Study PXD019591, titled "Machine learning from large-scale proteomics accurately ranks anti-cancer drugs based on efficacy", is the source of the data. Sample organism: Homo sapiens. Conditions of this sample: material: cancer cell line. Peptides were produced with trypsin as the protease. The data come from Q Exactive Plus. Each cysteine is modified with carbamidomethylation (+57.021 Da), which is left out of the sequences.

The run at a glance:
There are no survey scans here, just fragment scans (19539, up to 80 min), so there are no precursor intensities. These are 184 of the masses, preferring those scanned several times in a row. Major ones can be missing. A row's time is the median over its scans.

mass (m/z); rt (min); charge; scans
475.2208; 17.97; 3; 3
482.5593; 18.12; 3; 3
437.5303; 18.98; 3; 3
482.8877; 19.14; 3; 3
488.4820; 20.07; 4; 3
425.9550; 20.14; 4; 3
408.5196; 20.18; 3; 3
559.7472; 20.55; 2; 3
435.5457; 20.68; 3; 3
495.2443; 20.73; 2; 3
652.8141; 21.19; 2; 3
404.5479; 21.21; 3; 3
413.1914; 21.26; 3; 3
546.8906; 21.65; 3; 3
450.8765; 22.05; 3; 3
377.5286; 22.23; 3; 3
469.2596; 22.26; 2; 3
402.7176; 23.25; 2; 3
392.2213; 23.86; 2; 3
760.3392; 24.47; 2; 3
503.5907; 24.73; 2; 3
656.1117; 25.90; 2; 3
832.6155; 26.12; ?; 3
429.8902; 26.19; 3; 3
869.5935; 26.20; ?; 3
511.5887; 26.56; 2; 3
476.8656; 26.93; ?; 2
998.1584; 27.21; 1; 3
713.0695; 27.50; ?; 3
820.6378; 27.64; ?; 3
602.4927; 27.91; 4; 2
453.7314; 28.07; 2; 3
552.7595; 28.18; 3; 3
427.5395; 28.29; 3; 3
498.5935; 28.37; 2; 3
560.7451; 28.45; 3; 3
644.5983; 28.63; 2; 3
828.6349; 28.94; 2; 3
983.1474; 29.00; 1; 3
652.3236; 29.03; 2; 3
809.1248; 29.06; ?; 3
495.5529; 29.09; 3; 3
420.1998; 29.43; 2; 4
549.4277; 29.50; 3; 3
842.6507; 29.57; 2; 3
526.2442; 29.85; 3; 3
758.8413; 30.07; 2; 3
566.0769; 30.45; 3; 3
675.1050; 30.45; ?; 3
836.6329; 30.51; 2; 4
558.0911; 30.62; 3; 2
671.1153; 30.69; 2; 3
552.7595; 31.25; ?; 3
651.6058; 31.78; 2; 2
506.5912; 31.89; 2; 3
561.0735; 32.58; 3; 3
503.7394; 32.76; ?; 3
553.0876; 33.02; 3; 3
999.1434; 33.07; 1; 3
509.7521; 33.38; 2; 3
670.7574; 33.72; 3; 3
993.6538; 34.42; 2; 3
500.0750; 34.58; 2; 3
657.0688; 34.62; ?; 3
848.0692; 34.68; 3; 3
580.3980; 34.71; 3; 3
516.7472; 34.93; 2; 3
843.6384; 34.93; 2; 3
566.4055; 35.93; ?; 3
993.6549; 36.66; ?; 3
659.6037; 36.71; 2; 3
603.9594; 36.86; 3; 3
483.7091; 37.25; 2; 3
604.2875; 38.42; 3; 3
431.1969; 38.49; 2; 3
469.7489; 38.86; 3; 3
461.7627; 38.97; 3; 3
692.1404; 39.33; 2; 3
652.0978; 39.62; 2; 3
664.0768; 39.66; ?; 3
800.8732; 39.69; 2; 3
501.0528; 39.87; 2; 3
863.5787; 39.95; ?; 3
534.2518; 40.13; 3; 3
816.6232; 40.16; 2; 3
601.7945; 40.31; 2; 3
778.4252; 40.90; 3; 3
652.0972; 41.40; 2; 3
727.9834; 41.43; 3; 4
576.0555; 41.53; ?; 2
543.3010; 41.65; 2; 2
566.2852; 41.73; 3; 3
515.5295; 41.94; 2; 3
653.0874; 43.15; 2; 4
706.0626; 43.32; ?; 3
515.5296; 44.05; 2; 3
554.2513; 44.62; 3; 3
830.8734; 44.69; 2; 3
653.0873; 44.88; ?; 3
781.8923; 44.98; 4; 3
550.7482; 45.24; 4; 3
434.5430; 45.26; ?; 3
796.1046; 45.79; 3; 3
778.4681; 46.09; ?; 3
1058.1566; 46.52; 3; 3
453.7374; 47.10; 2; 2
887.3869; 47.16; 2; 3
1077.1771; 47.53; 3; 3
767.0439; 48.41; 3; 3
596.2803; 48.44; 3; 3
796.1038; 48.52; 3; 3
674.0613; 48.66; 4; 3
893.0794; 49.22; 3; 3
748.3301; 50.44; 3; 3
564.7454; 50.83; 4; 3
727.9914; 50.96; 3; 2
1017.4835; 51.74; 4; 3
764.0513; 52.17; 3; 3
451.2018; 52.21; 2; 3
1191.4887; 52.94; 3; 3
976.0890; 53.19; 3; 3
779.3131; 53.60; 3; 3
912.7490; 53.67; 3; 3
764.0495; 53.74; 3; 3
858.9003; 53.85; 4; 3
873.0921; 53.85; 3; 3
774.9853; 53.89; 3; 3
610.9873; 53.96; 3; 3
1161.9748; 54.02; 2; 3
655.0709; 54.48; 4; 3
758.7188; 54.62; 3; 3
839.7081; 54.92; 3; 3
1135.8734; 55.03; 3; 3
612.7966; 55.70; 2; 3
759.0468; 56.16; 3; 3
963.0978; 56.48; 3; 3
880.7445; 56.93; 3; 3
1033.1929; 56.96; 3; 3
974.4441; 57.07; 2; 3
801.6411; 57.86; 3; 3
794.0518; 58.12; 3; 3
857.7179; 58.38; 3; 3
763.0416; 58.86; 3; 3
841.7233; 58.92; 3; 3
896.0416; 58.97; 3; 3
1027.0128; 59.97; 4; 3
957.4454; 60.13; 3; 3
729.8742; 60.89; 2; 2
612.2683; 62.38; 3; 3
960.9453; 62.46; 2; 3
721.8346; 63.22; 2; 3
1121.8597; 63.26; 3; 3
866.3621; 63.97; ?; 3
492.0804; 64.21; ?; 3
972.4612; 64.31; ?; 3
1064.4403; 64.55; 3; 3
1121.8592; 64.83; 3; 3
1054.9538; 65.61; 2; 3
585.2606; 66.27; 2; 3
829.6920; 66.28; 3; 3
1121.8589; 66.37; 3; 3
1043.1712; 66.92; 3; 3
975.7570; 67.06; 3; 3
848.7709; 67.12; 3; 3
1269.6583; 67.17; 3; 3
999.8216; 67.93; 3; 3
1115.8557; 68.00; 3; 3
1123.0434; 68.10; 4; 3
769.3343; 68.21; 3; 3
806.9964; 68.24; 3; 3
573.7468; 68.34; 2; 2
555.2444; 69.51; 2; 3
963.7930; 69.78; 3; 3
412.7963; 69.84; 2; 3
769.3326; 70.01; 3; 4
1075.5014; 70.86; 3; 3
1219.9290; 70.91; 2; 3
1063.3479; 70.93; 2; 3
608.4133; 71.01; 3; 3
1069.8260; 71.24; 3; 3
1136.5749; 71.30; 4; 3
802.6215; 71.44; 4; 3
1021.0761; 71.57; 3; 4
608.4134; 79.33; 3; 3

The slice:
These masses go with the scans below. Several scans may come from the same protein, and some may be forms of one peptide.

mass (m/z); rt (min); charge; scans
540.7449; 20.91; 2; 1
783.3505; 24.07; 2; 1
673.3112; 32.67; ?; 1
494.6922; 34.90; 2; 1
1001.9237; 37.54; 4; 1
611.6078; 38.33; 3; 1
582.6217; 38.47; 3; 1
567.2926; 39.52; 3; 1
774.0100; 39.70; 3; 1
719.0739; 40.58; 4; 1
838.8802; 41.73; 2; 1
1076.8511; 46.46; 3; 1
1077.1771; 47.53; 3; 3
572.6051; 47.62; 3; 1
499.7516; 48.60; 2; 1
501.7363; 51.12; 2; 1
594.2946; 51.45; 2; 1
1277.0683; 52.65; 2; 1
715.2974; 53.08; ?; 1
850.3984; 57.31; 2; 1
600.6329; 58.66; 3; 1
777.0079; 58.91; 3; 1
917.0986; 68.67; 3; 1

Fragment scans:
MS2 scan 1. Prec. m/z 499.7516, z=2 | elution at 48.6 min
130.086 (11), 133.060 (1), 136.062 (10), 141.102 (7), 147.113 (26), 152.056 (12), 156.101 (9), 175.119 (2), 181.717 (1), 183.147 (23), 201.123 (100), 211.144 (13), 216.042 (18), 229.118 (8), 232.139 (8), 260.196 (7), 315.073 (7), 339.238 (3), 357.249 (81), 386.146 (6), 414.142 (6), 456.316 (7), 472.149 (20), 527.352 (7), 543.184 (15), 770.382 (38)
Sequence: DIY(ph)AVPIK
Assignment confidence: 99%
Next best: none
Protein: Tight junction protein 2 (TJP2, Q9UDY2)
Fragment matches: y1 147.11, y2 260.20, y3 357.25, y4 456.32, y5 527.35, y6 770.38, b2 229.12, b3 472.15, b4 543.18, y1-17 130.09, y3-18 339.24, a2 201.12, int. PI-28 183.15, int. PI 211.14, int. Y(ph)A 315.07, int. Y(ph)AV 414.14, imm Y(ph) 216.04

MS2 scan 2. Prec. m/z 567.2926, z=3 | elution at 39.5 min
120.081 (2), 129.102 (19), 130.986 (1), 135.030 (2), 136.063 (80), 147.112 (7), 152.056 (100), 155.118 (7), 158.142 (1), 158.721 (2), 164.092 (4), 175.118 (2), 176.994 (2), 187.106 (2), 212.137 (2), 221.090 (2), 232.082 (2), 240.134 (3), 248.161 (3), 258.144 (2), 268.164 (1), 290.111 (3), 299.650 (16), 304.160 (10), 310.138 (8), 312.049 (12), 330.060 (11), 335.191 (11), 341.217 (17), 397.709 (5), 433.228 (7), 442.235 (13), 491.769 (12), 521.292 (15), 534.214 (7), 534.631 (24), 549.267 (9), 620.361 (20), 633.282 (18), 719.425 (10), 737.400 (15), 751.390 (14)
Sequence: KS(ph)REDLTAVVSVSTK
Assignment confidence: 80%
Next best: KSREDLT(ph)AVVSVSTK, probability 20%
Protein: Tight junction protein 2 (TJP2, Q9UDY2)
Fragment matches, taking the likeliest candidate: y1 147.11, y2 248.16, y3 335.19, y5 521.29, y6 620.36, y7 719.43, y1-18 129.10, y14-98^2+ 737.40, b5-98^2+ 299.65, b8-98^2+ 442.24, b9-98^2+ 491.77, prec-98^3+ 534.63

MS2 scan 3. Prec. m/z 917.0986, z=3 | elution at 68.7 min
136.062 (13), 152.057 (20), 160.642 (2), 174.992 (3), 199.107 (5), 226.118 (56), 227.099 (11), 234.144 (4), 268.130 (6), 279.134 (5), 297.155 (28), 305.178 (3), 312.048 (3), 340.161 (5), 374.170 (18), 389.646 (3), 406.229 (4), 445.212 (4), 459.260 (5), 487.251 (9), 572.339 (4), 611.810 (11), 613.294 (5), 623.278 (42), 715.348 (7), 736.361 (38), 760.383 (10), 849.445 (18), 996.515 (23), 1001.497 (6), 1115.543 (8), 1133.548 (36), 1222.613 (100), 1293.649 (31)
Sequence: TPS(ph)YSISSTLNPQAPEFILGCTASK
Assignment confidence: 25%
Next best: TPSYS(ph)ISSTLNPQAPEFILGCTASK, probability 25%; TPSYSIS(ph)STLNPQAPEFILGCTASK, probability 20%; TPSYSISS(ph)TLNPQAPEFILGCTASK, probability 10%
Protein: Ubiquitin carboxyl-terminal hydrolase 10 (USP10, Q14694)
Fragment matches, taking the likeliest candidate: y2 234.14, y3 305.18, y4 406.23, y6 623.28, y7 736.36, y8 849.45, y9 996.52, y11 1222.61, y11^2+ 611.81, y12 1293.65, b2 199.11, b3-98 268.13, b11-98 1133.55, int. PQ 226.12, int. PQA 297.16, int. NPQ 340.16, int. PEF 374.17, int. PEFI 487.25

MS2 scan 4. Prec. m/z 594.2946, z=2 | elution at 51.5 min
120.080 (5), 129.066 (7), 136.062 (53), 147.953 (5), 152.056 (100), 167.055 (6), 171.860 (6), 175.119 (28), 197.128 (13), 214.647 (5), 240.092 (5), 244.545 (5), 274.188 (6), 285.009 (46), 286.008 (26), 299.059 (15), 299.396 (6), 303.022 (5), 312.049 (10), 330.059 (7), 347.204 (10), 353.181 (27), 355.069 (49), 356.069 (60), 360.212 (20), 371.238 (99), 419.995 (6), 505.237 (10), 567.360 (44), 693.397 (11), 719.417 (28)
Sequence: (pyro)-QIQTS(ph)PVPVR
Assignment confidence: 80%
Next best: (pyro)-QIQT(ph)SPVPVR, probability 15%
Protein: Serine/threonine-protein kinase LATS2 (LATS2, Q9NRM7)
Fragment matches, taking the likeliest candidate: y1 175.12, y2 274.19, y3 371.24, y5 567.36, b3 353.18, a2 197.13

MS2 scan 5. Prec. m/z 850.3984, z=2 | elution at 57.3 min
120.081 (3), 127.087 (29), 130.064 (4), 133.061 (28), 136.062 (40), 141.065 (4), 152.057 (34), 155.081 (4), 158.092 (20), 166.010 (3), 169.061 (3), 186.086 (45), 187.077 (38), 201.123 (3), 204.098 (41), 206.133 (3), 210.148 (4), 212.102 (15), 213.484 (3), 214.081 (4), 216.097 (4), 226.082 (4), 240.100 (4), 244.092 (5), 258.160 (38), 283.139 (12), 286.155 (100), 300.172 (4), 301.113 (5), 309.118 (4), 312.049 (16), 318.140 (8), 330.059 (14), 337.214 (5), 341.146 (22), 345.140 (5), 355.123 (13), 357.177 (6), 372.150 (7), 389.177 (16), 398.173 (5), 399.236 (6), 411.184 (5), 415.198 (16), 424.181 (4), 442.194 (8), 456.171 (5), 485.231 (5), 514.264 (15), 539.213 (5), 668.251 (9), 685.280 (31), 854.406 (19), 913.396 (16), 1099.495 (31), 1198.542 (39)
Sequence: unidentified

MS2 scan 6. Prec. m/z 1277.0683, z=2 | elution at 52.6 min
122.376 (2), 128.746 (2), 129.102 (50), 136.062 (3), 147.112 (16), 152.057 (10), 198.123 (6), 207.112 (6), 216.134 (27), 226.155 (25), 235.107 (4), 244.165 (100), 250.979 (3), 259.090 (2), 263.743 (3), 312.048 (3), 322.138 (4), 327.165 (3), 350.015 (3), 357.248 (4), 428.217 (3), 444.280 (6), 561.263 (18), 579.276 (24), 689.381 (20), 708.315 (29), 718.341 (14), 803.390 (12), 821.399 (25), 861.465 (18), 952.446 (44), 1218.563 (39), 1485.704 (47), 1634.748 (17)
Sequence: SFSKEELMSS(ph)DLEETAGSTSIPK
Assignment confidence: 60%
Next best: SFSKEELMS(ph)SDLEETAGSTSIPK, probability 35%
Protein: Nucleolar protein 56 (NOP56, O00567)
Fragment matches, taking the likeliest candidate: y1 147.11, y2 244.17, y3 357.25, y4 444.28, y7 689.38, y9 861.47, b2 235.11, b3 322.14, b5 579.28, b6 708.32, b7 821.40, b8 952.45, y1-18 129.10, y2-18 226.16, y16-98 1634.75, b5-18 561.26, b7-18 803.39, a2 207.11, int. SK-18 198.12, int. SK 216.13, int. EE 259.09

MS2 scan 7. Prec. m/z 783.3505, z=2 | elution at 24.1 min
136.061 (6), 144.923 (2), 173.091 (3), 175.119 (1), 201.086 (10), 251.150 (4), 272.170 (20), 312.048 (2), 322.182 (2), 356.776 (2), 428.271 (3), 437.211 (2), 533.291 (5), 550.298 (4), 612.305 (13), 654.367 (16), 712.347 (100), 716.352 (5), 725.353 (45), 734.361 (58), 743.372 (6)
Sequence: AEATSSPTS(ph)PERPR
Assignment confidence: 55%
Next best: AEATSS(ph)PTSPERPR, probability 15%; AEATS(ph)SPTSPERPR, probability 5%
Protein: Multiple myeloma tumor-associated protein 2 (MMTAG2, Q9BU76), if the peptide is right
Fragment matches, taking the likeliest candidate: y1 175.12, y2 272.17, y3 428.27, y5 654.37, b2 201.09, a2 173.09, prec-98^2+ 734.36

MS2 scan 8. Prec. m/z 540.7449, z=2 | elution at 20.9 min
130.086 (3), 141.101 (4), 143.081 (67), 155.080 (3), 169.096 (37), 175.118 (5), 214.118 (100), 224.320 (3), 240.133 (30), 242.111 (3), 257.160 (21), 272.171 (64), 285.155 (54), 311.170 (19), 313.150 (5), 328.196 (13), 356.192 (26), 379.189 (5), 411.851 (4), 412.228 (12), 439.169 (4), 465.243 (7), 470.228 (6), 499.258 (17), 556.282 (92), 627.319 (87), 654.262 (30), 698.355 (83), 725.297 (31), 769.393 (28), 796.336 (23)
Sequence: AAAAAAGSGT(ph)PR
Assignment confidence: 95%
Next best: none
Protein: DNA polymerase epsilon subunit 4 (POLE4, Q9NR33)
Fragment matches: y1 175.12, y2 272.17, y6 654.26, y7 725.30, y8 796.34, b2 143.08, b3 214.12, b4 285.16, b5 356.19, y4-98 412.23, y5-98 499.26, y6-98 556.28, y7-98 627.32, y8-98 698.36, y9-98 769.39, a4 257.16, a5 328.20

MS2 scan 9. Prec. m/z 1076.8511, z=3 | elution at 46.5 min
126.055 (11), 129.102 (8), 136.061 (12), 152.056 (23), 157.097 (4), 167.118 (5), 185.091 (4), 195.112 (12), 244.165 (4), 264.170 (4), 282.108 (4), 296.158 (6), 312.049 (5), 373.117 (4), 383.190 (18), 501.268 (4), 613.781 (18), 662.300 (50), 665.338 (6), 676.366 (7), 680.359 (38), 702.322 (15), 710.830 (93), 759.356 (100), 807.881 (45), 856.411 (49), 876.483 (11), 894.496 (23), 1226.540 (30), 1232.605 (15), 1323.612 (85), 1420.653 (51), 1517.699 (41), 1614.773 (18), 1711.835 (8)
Sequence: SPPTPTVTLGPDCPPPPPPPPPNNNNNNNSK
Assignment confidence: 90%
Next best: none
Protein: Isoform 4 of Retrotransposon-derived protein PEG10 (PEG10, Q86TG7-4)
Fragment matches: y11 1226.54, y11^2+ 613.78, y12^2+ 662.30, y13^2+ 710.83, y14 1517.70, y14^2+ 759.36, y15^2+ 807.88, y16^2+ 856.41, b2 185.09, b4 383.19, b7 680.36, b9 894.50, b13 1323.61, b14 1420.65, b16 1614.77, b17 1711.84, y1-18 129.10, y13-17^2+ 702.32, b9-18 876.48, a2 157.10, int. PP-28 167.12, int. PP 195.11, int. PPT 296.16, int. PDC 373.12

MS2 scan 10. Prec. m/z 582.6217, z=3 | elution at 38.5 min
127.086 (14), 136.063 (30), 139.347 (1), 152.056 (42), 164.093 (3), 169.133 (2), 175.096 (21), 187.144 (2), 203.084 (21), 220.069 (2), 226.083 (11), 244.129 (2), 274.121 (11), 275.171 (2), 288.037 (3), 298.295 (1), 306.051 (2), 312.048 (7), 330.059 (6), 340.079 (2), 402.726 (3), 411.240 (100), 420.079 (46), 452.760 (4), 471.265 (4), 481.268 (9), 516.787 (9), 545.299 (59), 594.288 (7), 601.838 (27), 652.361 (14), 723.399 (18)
Sequence: AMAATLGAGT(ph)PPRPQAR
Assignment confidence: 99%
Next best: none
Protein: Epiplakin (EPPK1, P58107)
Fragment matches: y4 471.27, y7^2+ 411.24, y11^2+ 594.29, b2 203.08, b3 274.12, y7-17^2+ 402.73, y8-98^2+ 452.76, y9-98^2+ 481.27, y10-98^2+ 516.79, y11-98^2+ 545.30, y12-98^2+ 601.84, y13-98^2+ 652.36, y15-98^2+ 723.40, int. AAT 244.13

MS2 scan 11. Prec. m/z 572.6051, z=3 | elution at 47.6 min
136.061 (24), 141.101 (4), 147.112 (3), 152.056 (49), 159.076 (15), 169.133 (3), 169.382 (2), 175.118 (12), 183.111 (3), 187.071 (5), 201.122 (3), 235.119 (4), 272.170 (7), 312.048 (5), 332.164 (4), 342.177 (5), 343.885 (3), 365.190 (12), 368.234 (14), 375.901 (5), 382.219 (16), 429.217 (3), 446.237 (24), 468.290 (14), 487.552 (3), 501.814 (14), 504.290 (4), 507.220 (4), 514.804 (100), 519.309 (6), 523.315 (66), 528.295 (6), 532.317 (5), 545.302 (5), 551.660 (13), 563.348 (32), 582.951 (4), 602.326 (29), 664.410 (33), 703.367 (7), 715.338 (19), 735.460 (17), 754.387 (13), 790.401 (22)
Sequence: AQS(ph)PSYVISTGVSPSR
Assignment confidence: 45%
Next best: AQSPSY(ph)VISTGVSPSR, probability 40%
Protein: Plakophilin-4 (PKP4, Q99569)
Fragment matches, taking the likeliest candidate: y1 175.12, y4 446.24, y5 545.30, y6 602.33, y7 703.37, y8 790.40, y3-17 342.18, b7-98 715.34

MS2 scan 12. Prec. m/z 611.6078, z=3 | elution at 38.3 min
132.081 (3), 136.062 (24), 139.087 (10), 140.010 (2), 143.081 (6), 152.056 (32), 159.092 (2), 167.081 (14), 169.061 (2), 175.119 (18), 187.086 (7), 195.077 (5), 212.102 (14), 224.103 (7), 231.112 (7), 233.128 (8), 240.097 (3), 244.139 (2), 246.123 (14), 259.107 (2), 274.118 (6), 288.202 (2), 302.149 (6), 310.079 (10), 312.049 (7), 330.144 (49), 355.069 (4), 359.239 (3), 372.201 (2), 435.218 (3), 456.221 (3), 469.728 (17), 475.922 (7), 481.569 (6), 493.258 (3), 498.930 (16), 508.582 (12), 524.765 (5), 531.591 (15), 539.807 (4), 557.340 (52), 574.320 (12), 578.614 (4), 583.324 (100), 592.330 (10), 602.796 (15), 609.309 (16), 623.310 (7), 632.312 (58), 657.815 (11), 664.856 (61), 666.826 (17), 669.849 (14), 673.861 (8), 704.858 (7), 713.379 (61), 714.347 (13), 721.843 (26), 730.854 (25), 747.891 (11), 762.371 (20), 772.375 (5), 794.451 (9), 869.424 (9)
Sequence: AAS(ph)PYSQRPAS(ph)PTAIR
Assignment confidence: 99%
Next best: none
Protein: Plakophilin-4 (PKP4, Q99569)
Fragment matches: y1 175.12, y2 288.20, y3 359.24, y5 557.34, y9^2+ 524.77, y11^2+ 632.31, y13^2+ 762.37, y13^3+ 508.58, b2 143.08, b3 310.08, y8-98 794.45, y10-98^2+ 539.81, y11-98^2+ 583.32, y11-18^2+ 623.31, y12-98^2+ 664.86, y13-98^2+ 713.38, b3-98 212.10, int. SQR 372.20

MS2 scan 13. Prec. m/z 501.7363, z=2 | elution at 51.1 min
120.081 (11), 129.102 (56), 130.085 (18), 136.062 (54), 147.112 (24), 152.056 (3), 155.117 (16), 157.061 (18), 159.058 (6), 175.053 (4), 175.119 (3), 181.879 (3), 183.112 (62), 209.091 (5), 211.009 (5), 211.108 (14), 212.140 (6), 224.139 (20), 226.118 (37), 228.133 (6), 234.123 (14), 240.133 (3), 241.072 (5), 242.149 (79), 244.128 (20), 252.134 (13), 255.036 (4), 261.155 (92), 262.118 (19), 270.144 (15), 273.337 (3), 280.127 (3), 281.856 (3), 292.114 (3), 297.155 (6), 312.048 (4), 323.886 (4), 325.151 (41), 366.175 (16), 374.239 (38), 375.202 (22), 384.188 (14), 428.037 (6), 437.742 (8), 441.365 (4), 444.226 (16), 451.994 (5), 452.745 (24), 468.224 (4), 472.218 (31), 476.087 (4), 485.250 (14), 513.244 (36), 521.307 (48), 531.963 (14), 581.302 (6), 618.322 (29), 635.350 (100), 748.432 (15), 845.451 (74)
Sequence: SS(ph)LNFLNK
Assignment confidence: 55%
Next best: S(ph)SLNFLNK, probability 45%
Protein: Kinesin light chain 2 (KLC2, Q9H0B6)
Fragment matches, taking the likeliest candidate: y1 147.11, y2 261.16, y3 374.24, y4 521.31, y5 635.35, y6 748.43, b2 255.04, y1-18 129.10, y1-17 130.09, y2-17 244.13, y5-17 618.32, b2-98 157.06, b3-98 270.14, b4-98 384.19, prec-98^2+ 452.75, int. LNF 375.20, imm F 120.08

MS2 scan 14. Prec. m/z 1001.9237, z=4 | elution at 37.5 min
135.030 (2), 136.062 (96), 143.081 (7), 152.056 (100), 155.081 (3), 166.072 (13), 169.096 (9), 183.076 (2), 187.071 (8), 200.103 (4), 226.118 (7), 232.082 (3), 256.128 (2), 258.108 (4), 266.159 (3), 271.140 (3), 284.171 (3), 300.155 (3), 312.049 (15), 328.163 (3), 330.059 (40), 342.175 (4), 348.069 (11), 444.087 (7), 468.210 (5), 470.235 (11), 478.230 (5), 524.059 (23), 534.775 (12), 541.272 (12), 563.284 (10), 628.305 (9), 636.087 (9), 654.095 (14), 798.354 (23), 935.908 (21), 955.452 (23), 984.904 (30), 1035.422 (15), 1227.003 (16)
Sequence: AAAGAQASQAQLGEAAGPASETPAGTES(ph)PHSSAS(ph)PCQEHK
Assignment confidence: 35%
Next best: AAAGAQASQAQLGEAAGPASETPAGTESPHSS(ph)AS(ph)PCQEHK, probability 10%; AAAGAQASQAQLGEAAGPASETPAGTES(ph)PHSS(ph)ASPCQEHK, probability 5%; AAAGAQASQAQLGEAAGPASETPAGTESPHS(ph)SAS(ph)PCQEHK, probability 5%
Protein: Hepatocyte nuclear factor 3-beta (FOXA2, Q9Y261), if the peptide is right
Fragment matches, taking the likeliest candidate: y2 284.17, y6 798.35, b2 143.08, b4 271.14, b5 342.18, b6 470.24, b7 541.27, b8 628.31, b11 955.45, y2-18 266.16, y18-98^2+ 984.90, y19-98^2+ 1035.42, int. AAG 200.10, int. AGP 226.12, int. PAS 256.13, int. GEA 258.11, int. LGE 300.16, int. QAQ 328.16

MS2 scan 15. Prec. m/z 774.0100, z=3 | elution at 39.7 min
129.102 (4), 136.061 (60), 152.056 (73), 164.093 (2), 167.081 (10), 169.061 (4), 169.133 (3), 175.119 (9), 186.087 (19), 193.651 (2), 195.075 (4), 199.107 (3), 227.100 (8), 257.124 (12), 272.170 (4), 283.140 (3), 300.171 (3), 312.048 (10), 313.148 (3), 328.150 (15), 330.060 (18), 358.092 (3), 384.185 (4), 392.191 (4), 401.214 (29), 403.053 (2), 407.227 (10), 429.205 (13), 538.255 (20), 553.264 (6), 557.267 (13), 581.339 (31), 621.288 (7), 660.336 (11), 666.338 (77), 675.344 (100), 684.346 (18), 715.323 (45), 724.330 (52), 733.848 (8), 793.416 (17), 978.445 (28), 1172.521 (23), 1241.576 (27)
Sequence: GQAATPETPQPS(ph)PPGGSGSEPYK
Assignment confidence: 90%
Next best: none
Protein: Hepatocyte nuclear factor 4-alpha (HNF4A, P41235)
Fragment matches: y3 407.23, y7^2+ 384.19, y10 978.45, y11^2+ 538.26, b2 186.09, b3 257.12, b5 429.21, y1-18 129.10, y13-98 1241.58, y13-98^2+ 621.29, y15-98^2+ 733.85, b2-17 169.06, a5 401.21

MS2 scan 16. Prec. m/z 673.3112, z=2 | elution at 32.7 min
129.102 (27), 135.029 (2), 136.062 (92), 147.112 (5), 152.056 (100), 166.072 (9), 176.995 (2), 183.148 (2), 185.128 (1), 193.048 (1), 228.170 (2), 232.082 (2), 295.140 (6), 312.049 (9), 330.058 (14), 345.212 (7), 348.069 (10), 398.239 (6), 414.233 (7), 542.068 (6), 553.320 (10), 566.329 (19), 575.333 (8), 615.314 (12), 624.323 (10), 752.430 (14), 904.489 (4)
Sequence: KVTS(ph)PLQS(ph)PTK
Assignment confidence: 80%
Next best: KVT(ph)SPLQS(ph)PTK, probability 10%
Protein: Pleckstrin homology domain-containing family A member 7 (PLEKHA7, Q6IQ23)
Fragment matches, taking the likeliest candidate: y1 147.11, y3 345.21, b2 228.17, y1-18 129.10, y4-98 414.23, y7-98 752.43, b4-98 398.24, prec-98^2+ 624.32

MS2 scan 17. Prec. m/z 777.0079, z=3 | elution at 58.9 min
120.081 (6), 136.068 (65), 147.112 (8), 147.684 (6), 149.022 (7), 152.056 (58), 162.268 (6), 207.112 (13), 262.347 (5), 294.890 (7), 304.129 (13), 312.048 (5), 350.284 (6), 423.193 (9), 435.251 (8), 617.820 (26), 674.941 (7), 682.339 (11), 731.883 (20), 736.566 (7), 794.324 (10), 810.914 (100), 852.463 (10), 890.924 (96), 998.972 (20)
Sequence: AYS(ph)FCGTVEYMAPEVVNRR
Assignment confidence: 90%
Next best: none
Protein: Ribosomal protein S6 kinase alpha-3 (RPS6KA3, P51812) (or a close relative)
Fragment matches: y7^2+ 435.25, y10^2+ 617.82, y11^2+ 682.34, y12^2+ 731.88, y14^2+ 810.91, y15^2+ 890.92, y7-17 852.46, y17-98^2+ 998.97, b3-98 304.13, a2 207.11, imm F 120.08

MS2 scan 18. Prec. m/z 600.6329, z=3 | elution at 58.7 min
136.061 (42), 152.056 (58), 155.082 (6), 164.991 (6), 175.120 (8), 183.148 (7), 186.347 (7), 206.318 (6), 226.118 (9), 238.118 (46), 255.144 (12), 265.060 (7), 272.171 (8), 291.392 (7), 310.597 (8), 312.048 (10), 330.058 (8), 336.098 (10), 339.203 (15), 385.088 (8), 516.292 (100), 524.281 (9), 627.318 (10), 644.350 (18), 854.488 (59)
Sequence: S(ph)PAPGALGQSPLQPFPR
Assignment confidence: 80%
Next best: SPAPGALGQS(ph)PLQPFPR, probability 10%
Protein: ETS translocation variant 4 (ETV4, P43268)
Fragment matches, taking the likeliest candidate: y1 175.12, y2 272.17, y4 516.29, y5 644.35, y7 854.49, b2 265.06, b3 336.10, y2-17 255.14, y5-17 627.32, b3-98 238.12, int. PG 155.08, int. QP 226.12, int. PLQ 339.20, int. PGALGQ 524.28

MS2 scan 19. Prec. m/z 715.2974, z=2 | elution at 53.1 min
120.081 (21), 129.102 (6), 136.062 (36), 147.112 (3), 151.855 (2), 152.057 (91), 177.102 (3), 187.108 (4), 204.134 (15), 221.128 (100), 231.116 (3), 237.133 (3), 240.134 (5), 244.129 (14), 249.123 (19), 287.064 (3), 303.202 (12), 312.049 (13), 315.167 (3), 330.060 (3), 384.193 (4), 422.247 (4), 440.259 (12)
Sequence: KDAM(ox)Y(ph)GNFM(ox)LK
Assignment confidence: 90%
Next best: none
Protein: Ankyrin repeat domain-containing protein 18A (ANKRD18A, Q8IVF6)
Fragment matches: y1 147.11, b2 244.13, b3 315.17, y1-18 129.10, imm F 120.08

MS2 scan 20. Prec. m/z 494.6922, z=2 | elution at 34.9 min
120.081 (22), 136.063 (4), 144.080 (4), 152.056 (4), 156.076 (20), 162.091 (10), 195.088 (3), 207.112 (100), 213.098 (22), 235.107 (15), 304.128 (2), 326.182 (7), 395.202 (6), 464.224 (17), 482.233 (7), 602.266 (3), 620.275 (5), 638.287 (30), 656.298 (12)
Sequence: SFSSSS(ph)IGH
Assignment confidence: 75%
Next best: SFSSS(ph)SIGH, probability 15%; SFS(ph)SSSIGH, probability 5%
Protein: Desmoplakin (DSP, P15924)
Fragment matches, taking the likeliest candidate: y1 156.08, y2 213.10, y3 326.18, b2 235.11, y2-18 195.09, y4-98 395.20, y5-98 482.23, y7-98 656.30, b3-18 304.13, a2 207.11, imm F 120.08

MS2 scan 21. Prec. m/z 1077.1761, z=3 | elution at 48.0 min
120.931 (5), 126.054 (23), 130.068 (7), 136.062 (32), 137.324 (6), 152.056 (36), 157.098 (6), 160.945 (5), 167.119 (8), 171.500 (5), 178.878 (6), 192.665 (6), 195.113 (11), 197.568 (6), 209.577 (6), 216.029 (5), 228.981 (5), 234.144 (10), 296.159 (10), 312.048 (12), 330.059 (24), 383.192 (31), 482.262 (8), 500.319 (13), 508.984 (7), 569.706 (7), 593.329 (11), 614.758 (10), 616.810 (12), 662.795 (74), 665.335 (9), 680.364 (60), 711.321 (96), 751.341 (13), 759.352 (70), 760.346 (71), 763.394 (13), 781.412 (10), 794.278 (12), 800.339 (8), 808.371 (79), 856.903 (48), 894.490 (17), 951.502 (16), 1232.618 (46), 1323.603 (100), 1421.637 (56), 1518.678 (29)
Sequence: SPPTPTVTLGPDCPPPPPPPPPNNNN(deam)NNNSK
Assignment confidence: 15%
Next best: SPPTPTVTLGPDCPPPPPPPPPNNNNNNN(deam)SK, probability 15%; SPPTPTVTLGPDCPPPPPPPPPNNNNN(deam)NNSK, probability 15%; SPPTPTVTLGPDCPPPPPPPPPNNNNNN(deam)NSK, probability 15%
Protein: Isoform 4 of Retrotransposon-derived protein PEG10 (PEG10, Q86TG7-4), if the peptide is right
Fragment matches, taking the likeliest candidate: y2 234.14, y12^2+ 662.80, y13 1421.64, y13^2+ 711.32, y14 1518.68, y15^2+ 808.37, y16^2+ 856.90, b4 383.19, b7 680.36, b8 781.41, b9 894.49, b10 951.50, b13 1323.60, y14-17^2+ 751.34, b8-18 763.39, a2 157.10, int. PP-28 167.12, int. PP 195.11, int. PPT 296.16, int. PPTPTV 593.33

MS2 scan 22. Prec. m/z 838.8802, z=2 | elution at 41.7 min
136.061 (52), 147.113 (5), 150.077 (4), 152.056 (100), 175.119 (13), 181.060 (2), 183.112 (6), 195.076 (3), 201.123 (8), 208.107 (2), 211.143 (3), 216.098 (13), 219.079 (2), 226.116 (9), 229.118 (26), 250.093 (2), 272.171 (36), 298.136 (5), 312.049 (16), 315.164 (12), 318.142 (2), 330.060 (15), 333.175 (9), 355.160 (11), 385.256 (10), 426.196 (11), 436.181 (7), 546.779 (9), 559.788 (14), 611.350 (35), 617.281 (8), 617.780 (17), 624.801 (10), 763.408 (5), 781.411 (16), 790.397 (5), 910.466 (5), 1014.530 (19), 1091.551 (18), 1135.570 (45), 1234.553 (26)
Sequence: LDSQPQETS(ph)PELPR
Assignment confidence: 85%
Next best: LDSQPQET(ph)SPELPR, probability 10%
Protein: TRAF-type zinc finger domain-containing protein 1 (TRAFD1, O14545)
Fragment matches, taking the likeliest candidate: y1 175.12, y2 272.17, y3 385.26, y5 611.35, y10^2+ 617.28, b2 229.12, y7-98 781.41, y8-98 910.47, y10-98 1135.57, b3-18 298.14, b4-18 426.20, a2 201.12, int. PQE 355.16

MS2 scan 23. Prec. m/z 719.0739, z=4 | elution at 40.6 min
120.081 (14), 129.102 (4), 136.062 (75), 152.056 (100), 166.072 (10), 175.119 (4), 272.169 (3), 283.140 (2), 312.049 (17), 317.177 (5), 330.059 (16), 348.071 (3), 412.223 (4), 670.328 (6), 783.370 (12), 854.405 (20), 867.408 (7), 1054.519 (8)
Sequence: RAPSTS(ph)PSFEGTQETYTVAHEENVR
Assignment confidence: 60%
Next best: RAPSTSPS(ph)FEGTQETYTVAHEENVR, probability 10%; RAPST(ph)SPSFEGTQETYTVAHEENVR, probability 10%
Protein: MAPK regulated corepressor interacting protein 2 (MCRIP2, Q9BUT9), if the peptide is right
Fragment matches, taking the likeliest candidate: y1 175.12, y6 783.37, y7 854.41, y9 1054.52, y15^2+ 867.41, b4 412.22, imm F 120.08

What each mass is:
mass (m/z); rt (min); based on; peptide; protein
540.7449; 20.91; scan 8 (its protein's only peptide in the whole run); AAAAAAGSGT(ph)PR; POLE4 (rests on one peptide)
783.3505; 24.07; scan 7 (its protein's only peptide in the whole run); AEATSSPTS(ph)PERPR (uncertain); MMTAG2, if the peptide is right (rests on one peptide)
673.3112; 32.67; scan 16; KVTS(ph)PLQS(ph)PTK (site uncertain); PLEKHA7
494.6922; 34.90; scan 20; SFSSSS(ph)IGH (site uncertain); DSP
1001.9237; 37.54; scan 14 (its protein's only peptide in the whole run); AAAGAQASQAQLGEAAGPASETPAGTES(ph)PHSSAS(ph)PCQEHK (only a guess); FOXA2, if the peptide is right (rests on one peptide)
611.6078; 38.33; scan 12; AAS(ph)PYSQRPAS(ph)PTAIR; PKP4
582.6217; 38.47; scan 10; AMAATLGAGT(ph)PPRPQAR; EPPK1
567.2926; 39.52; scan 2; KS(ph)REDLTAVVSVSTK (site uncertain); TJP2
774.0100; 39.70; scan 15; GQAATPETPQPS(ph)PPGGSGSEPYK; HNF4A
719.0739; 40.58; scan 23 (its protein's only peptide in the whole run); RAPSTS(ph)PSFEGTQETYTVAHEENVR (uncertain); MCRIP2, if the peptide is right (rests on one peptide)
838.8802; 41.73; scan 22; LDSQPQETS(ph)PELPR (site uncertain); TRAFD1
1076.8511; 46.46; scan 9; SPPTPTVTLGPDCPPPPPPPPPNNNNNNNSK; PEG10
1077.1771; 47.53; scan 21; SPPTPTVTLGPDCPPPPPPPPPNNNN(deam)NNNSK (only a guess); PEG10, if the peptide is right
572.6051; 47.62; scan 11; AQS(ph)PSYVISTGVSPSR (site uncertain); PKP4
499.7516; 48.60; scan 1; DIY(ph)AVPIK; TJP2
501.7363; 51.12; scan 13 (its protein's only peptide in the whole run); SS(ph)LNFLNK (site uncertain); KLC2 (rests on one peptide)
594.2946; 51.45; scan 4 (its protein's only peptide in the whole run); (pyro)-QIQTS(ph)PVPVR (site uncertain); LATS2 (rests on one peptide)
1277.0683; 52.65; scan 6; SFSKEELMSS(ph)DLEETAGSTSIPK (site uncertain); NOP56
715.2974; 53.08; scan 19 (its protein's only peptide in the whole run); KDAM(ox)Y(ph)GNFM(ox)LK; ANKRD18A (rests on one peptide)
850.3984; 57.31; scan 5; unassigned; -
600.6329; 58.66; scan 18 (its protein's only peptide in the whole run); S(ph)PAPGALGQSPLQPFPR (site uncertain); ETV4 (rests on one peptide)
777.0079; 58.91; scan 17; AYS(ph)FCGTVEYMAPEVVNRR; RPS6KA3 (or a close relative)
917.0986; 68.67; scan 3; TPS(ph)YSISSTLNPQAPEFILGCTASK (site uncertain); USP10

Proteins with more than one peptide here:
- Scans 1 and 2: 2 peptides of Tight junction protein 2 (TJP2, Q9UDY2). These scans cover residues 701-715 and 1116-1123 of its 1190 residues.
- Scans 11 and 12: 2 peptides of Plakophilin-4 (PKP4, Q99569). These scans cover residues 219-234 and 271-286 of its 1192 residues.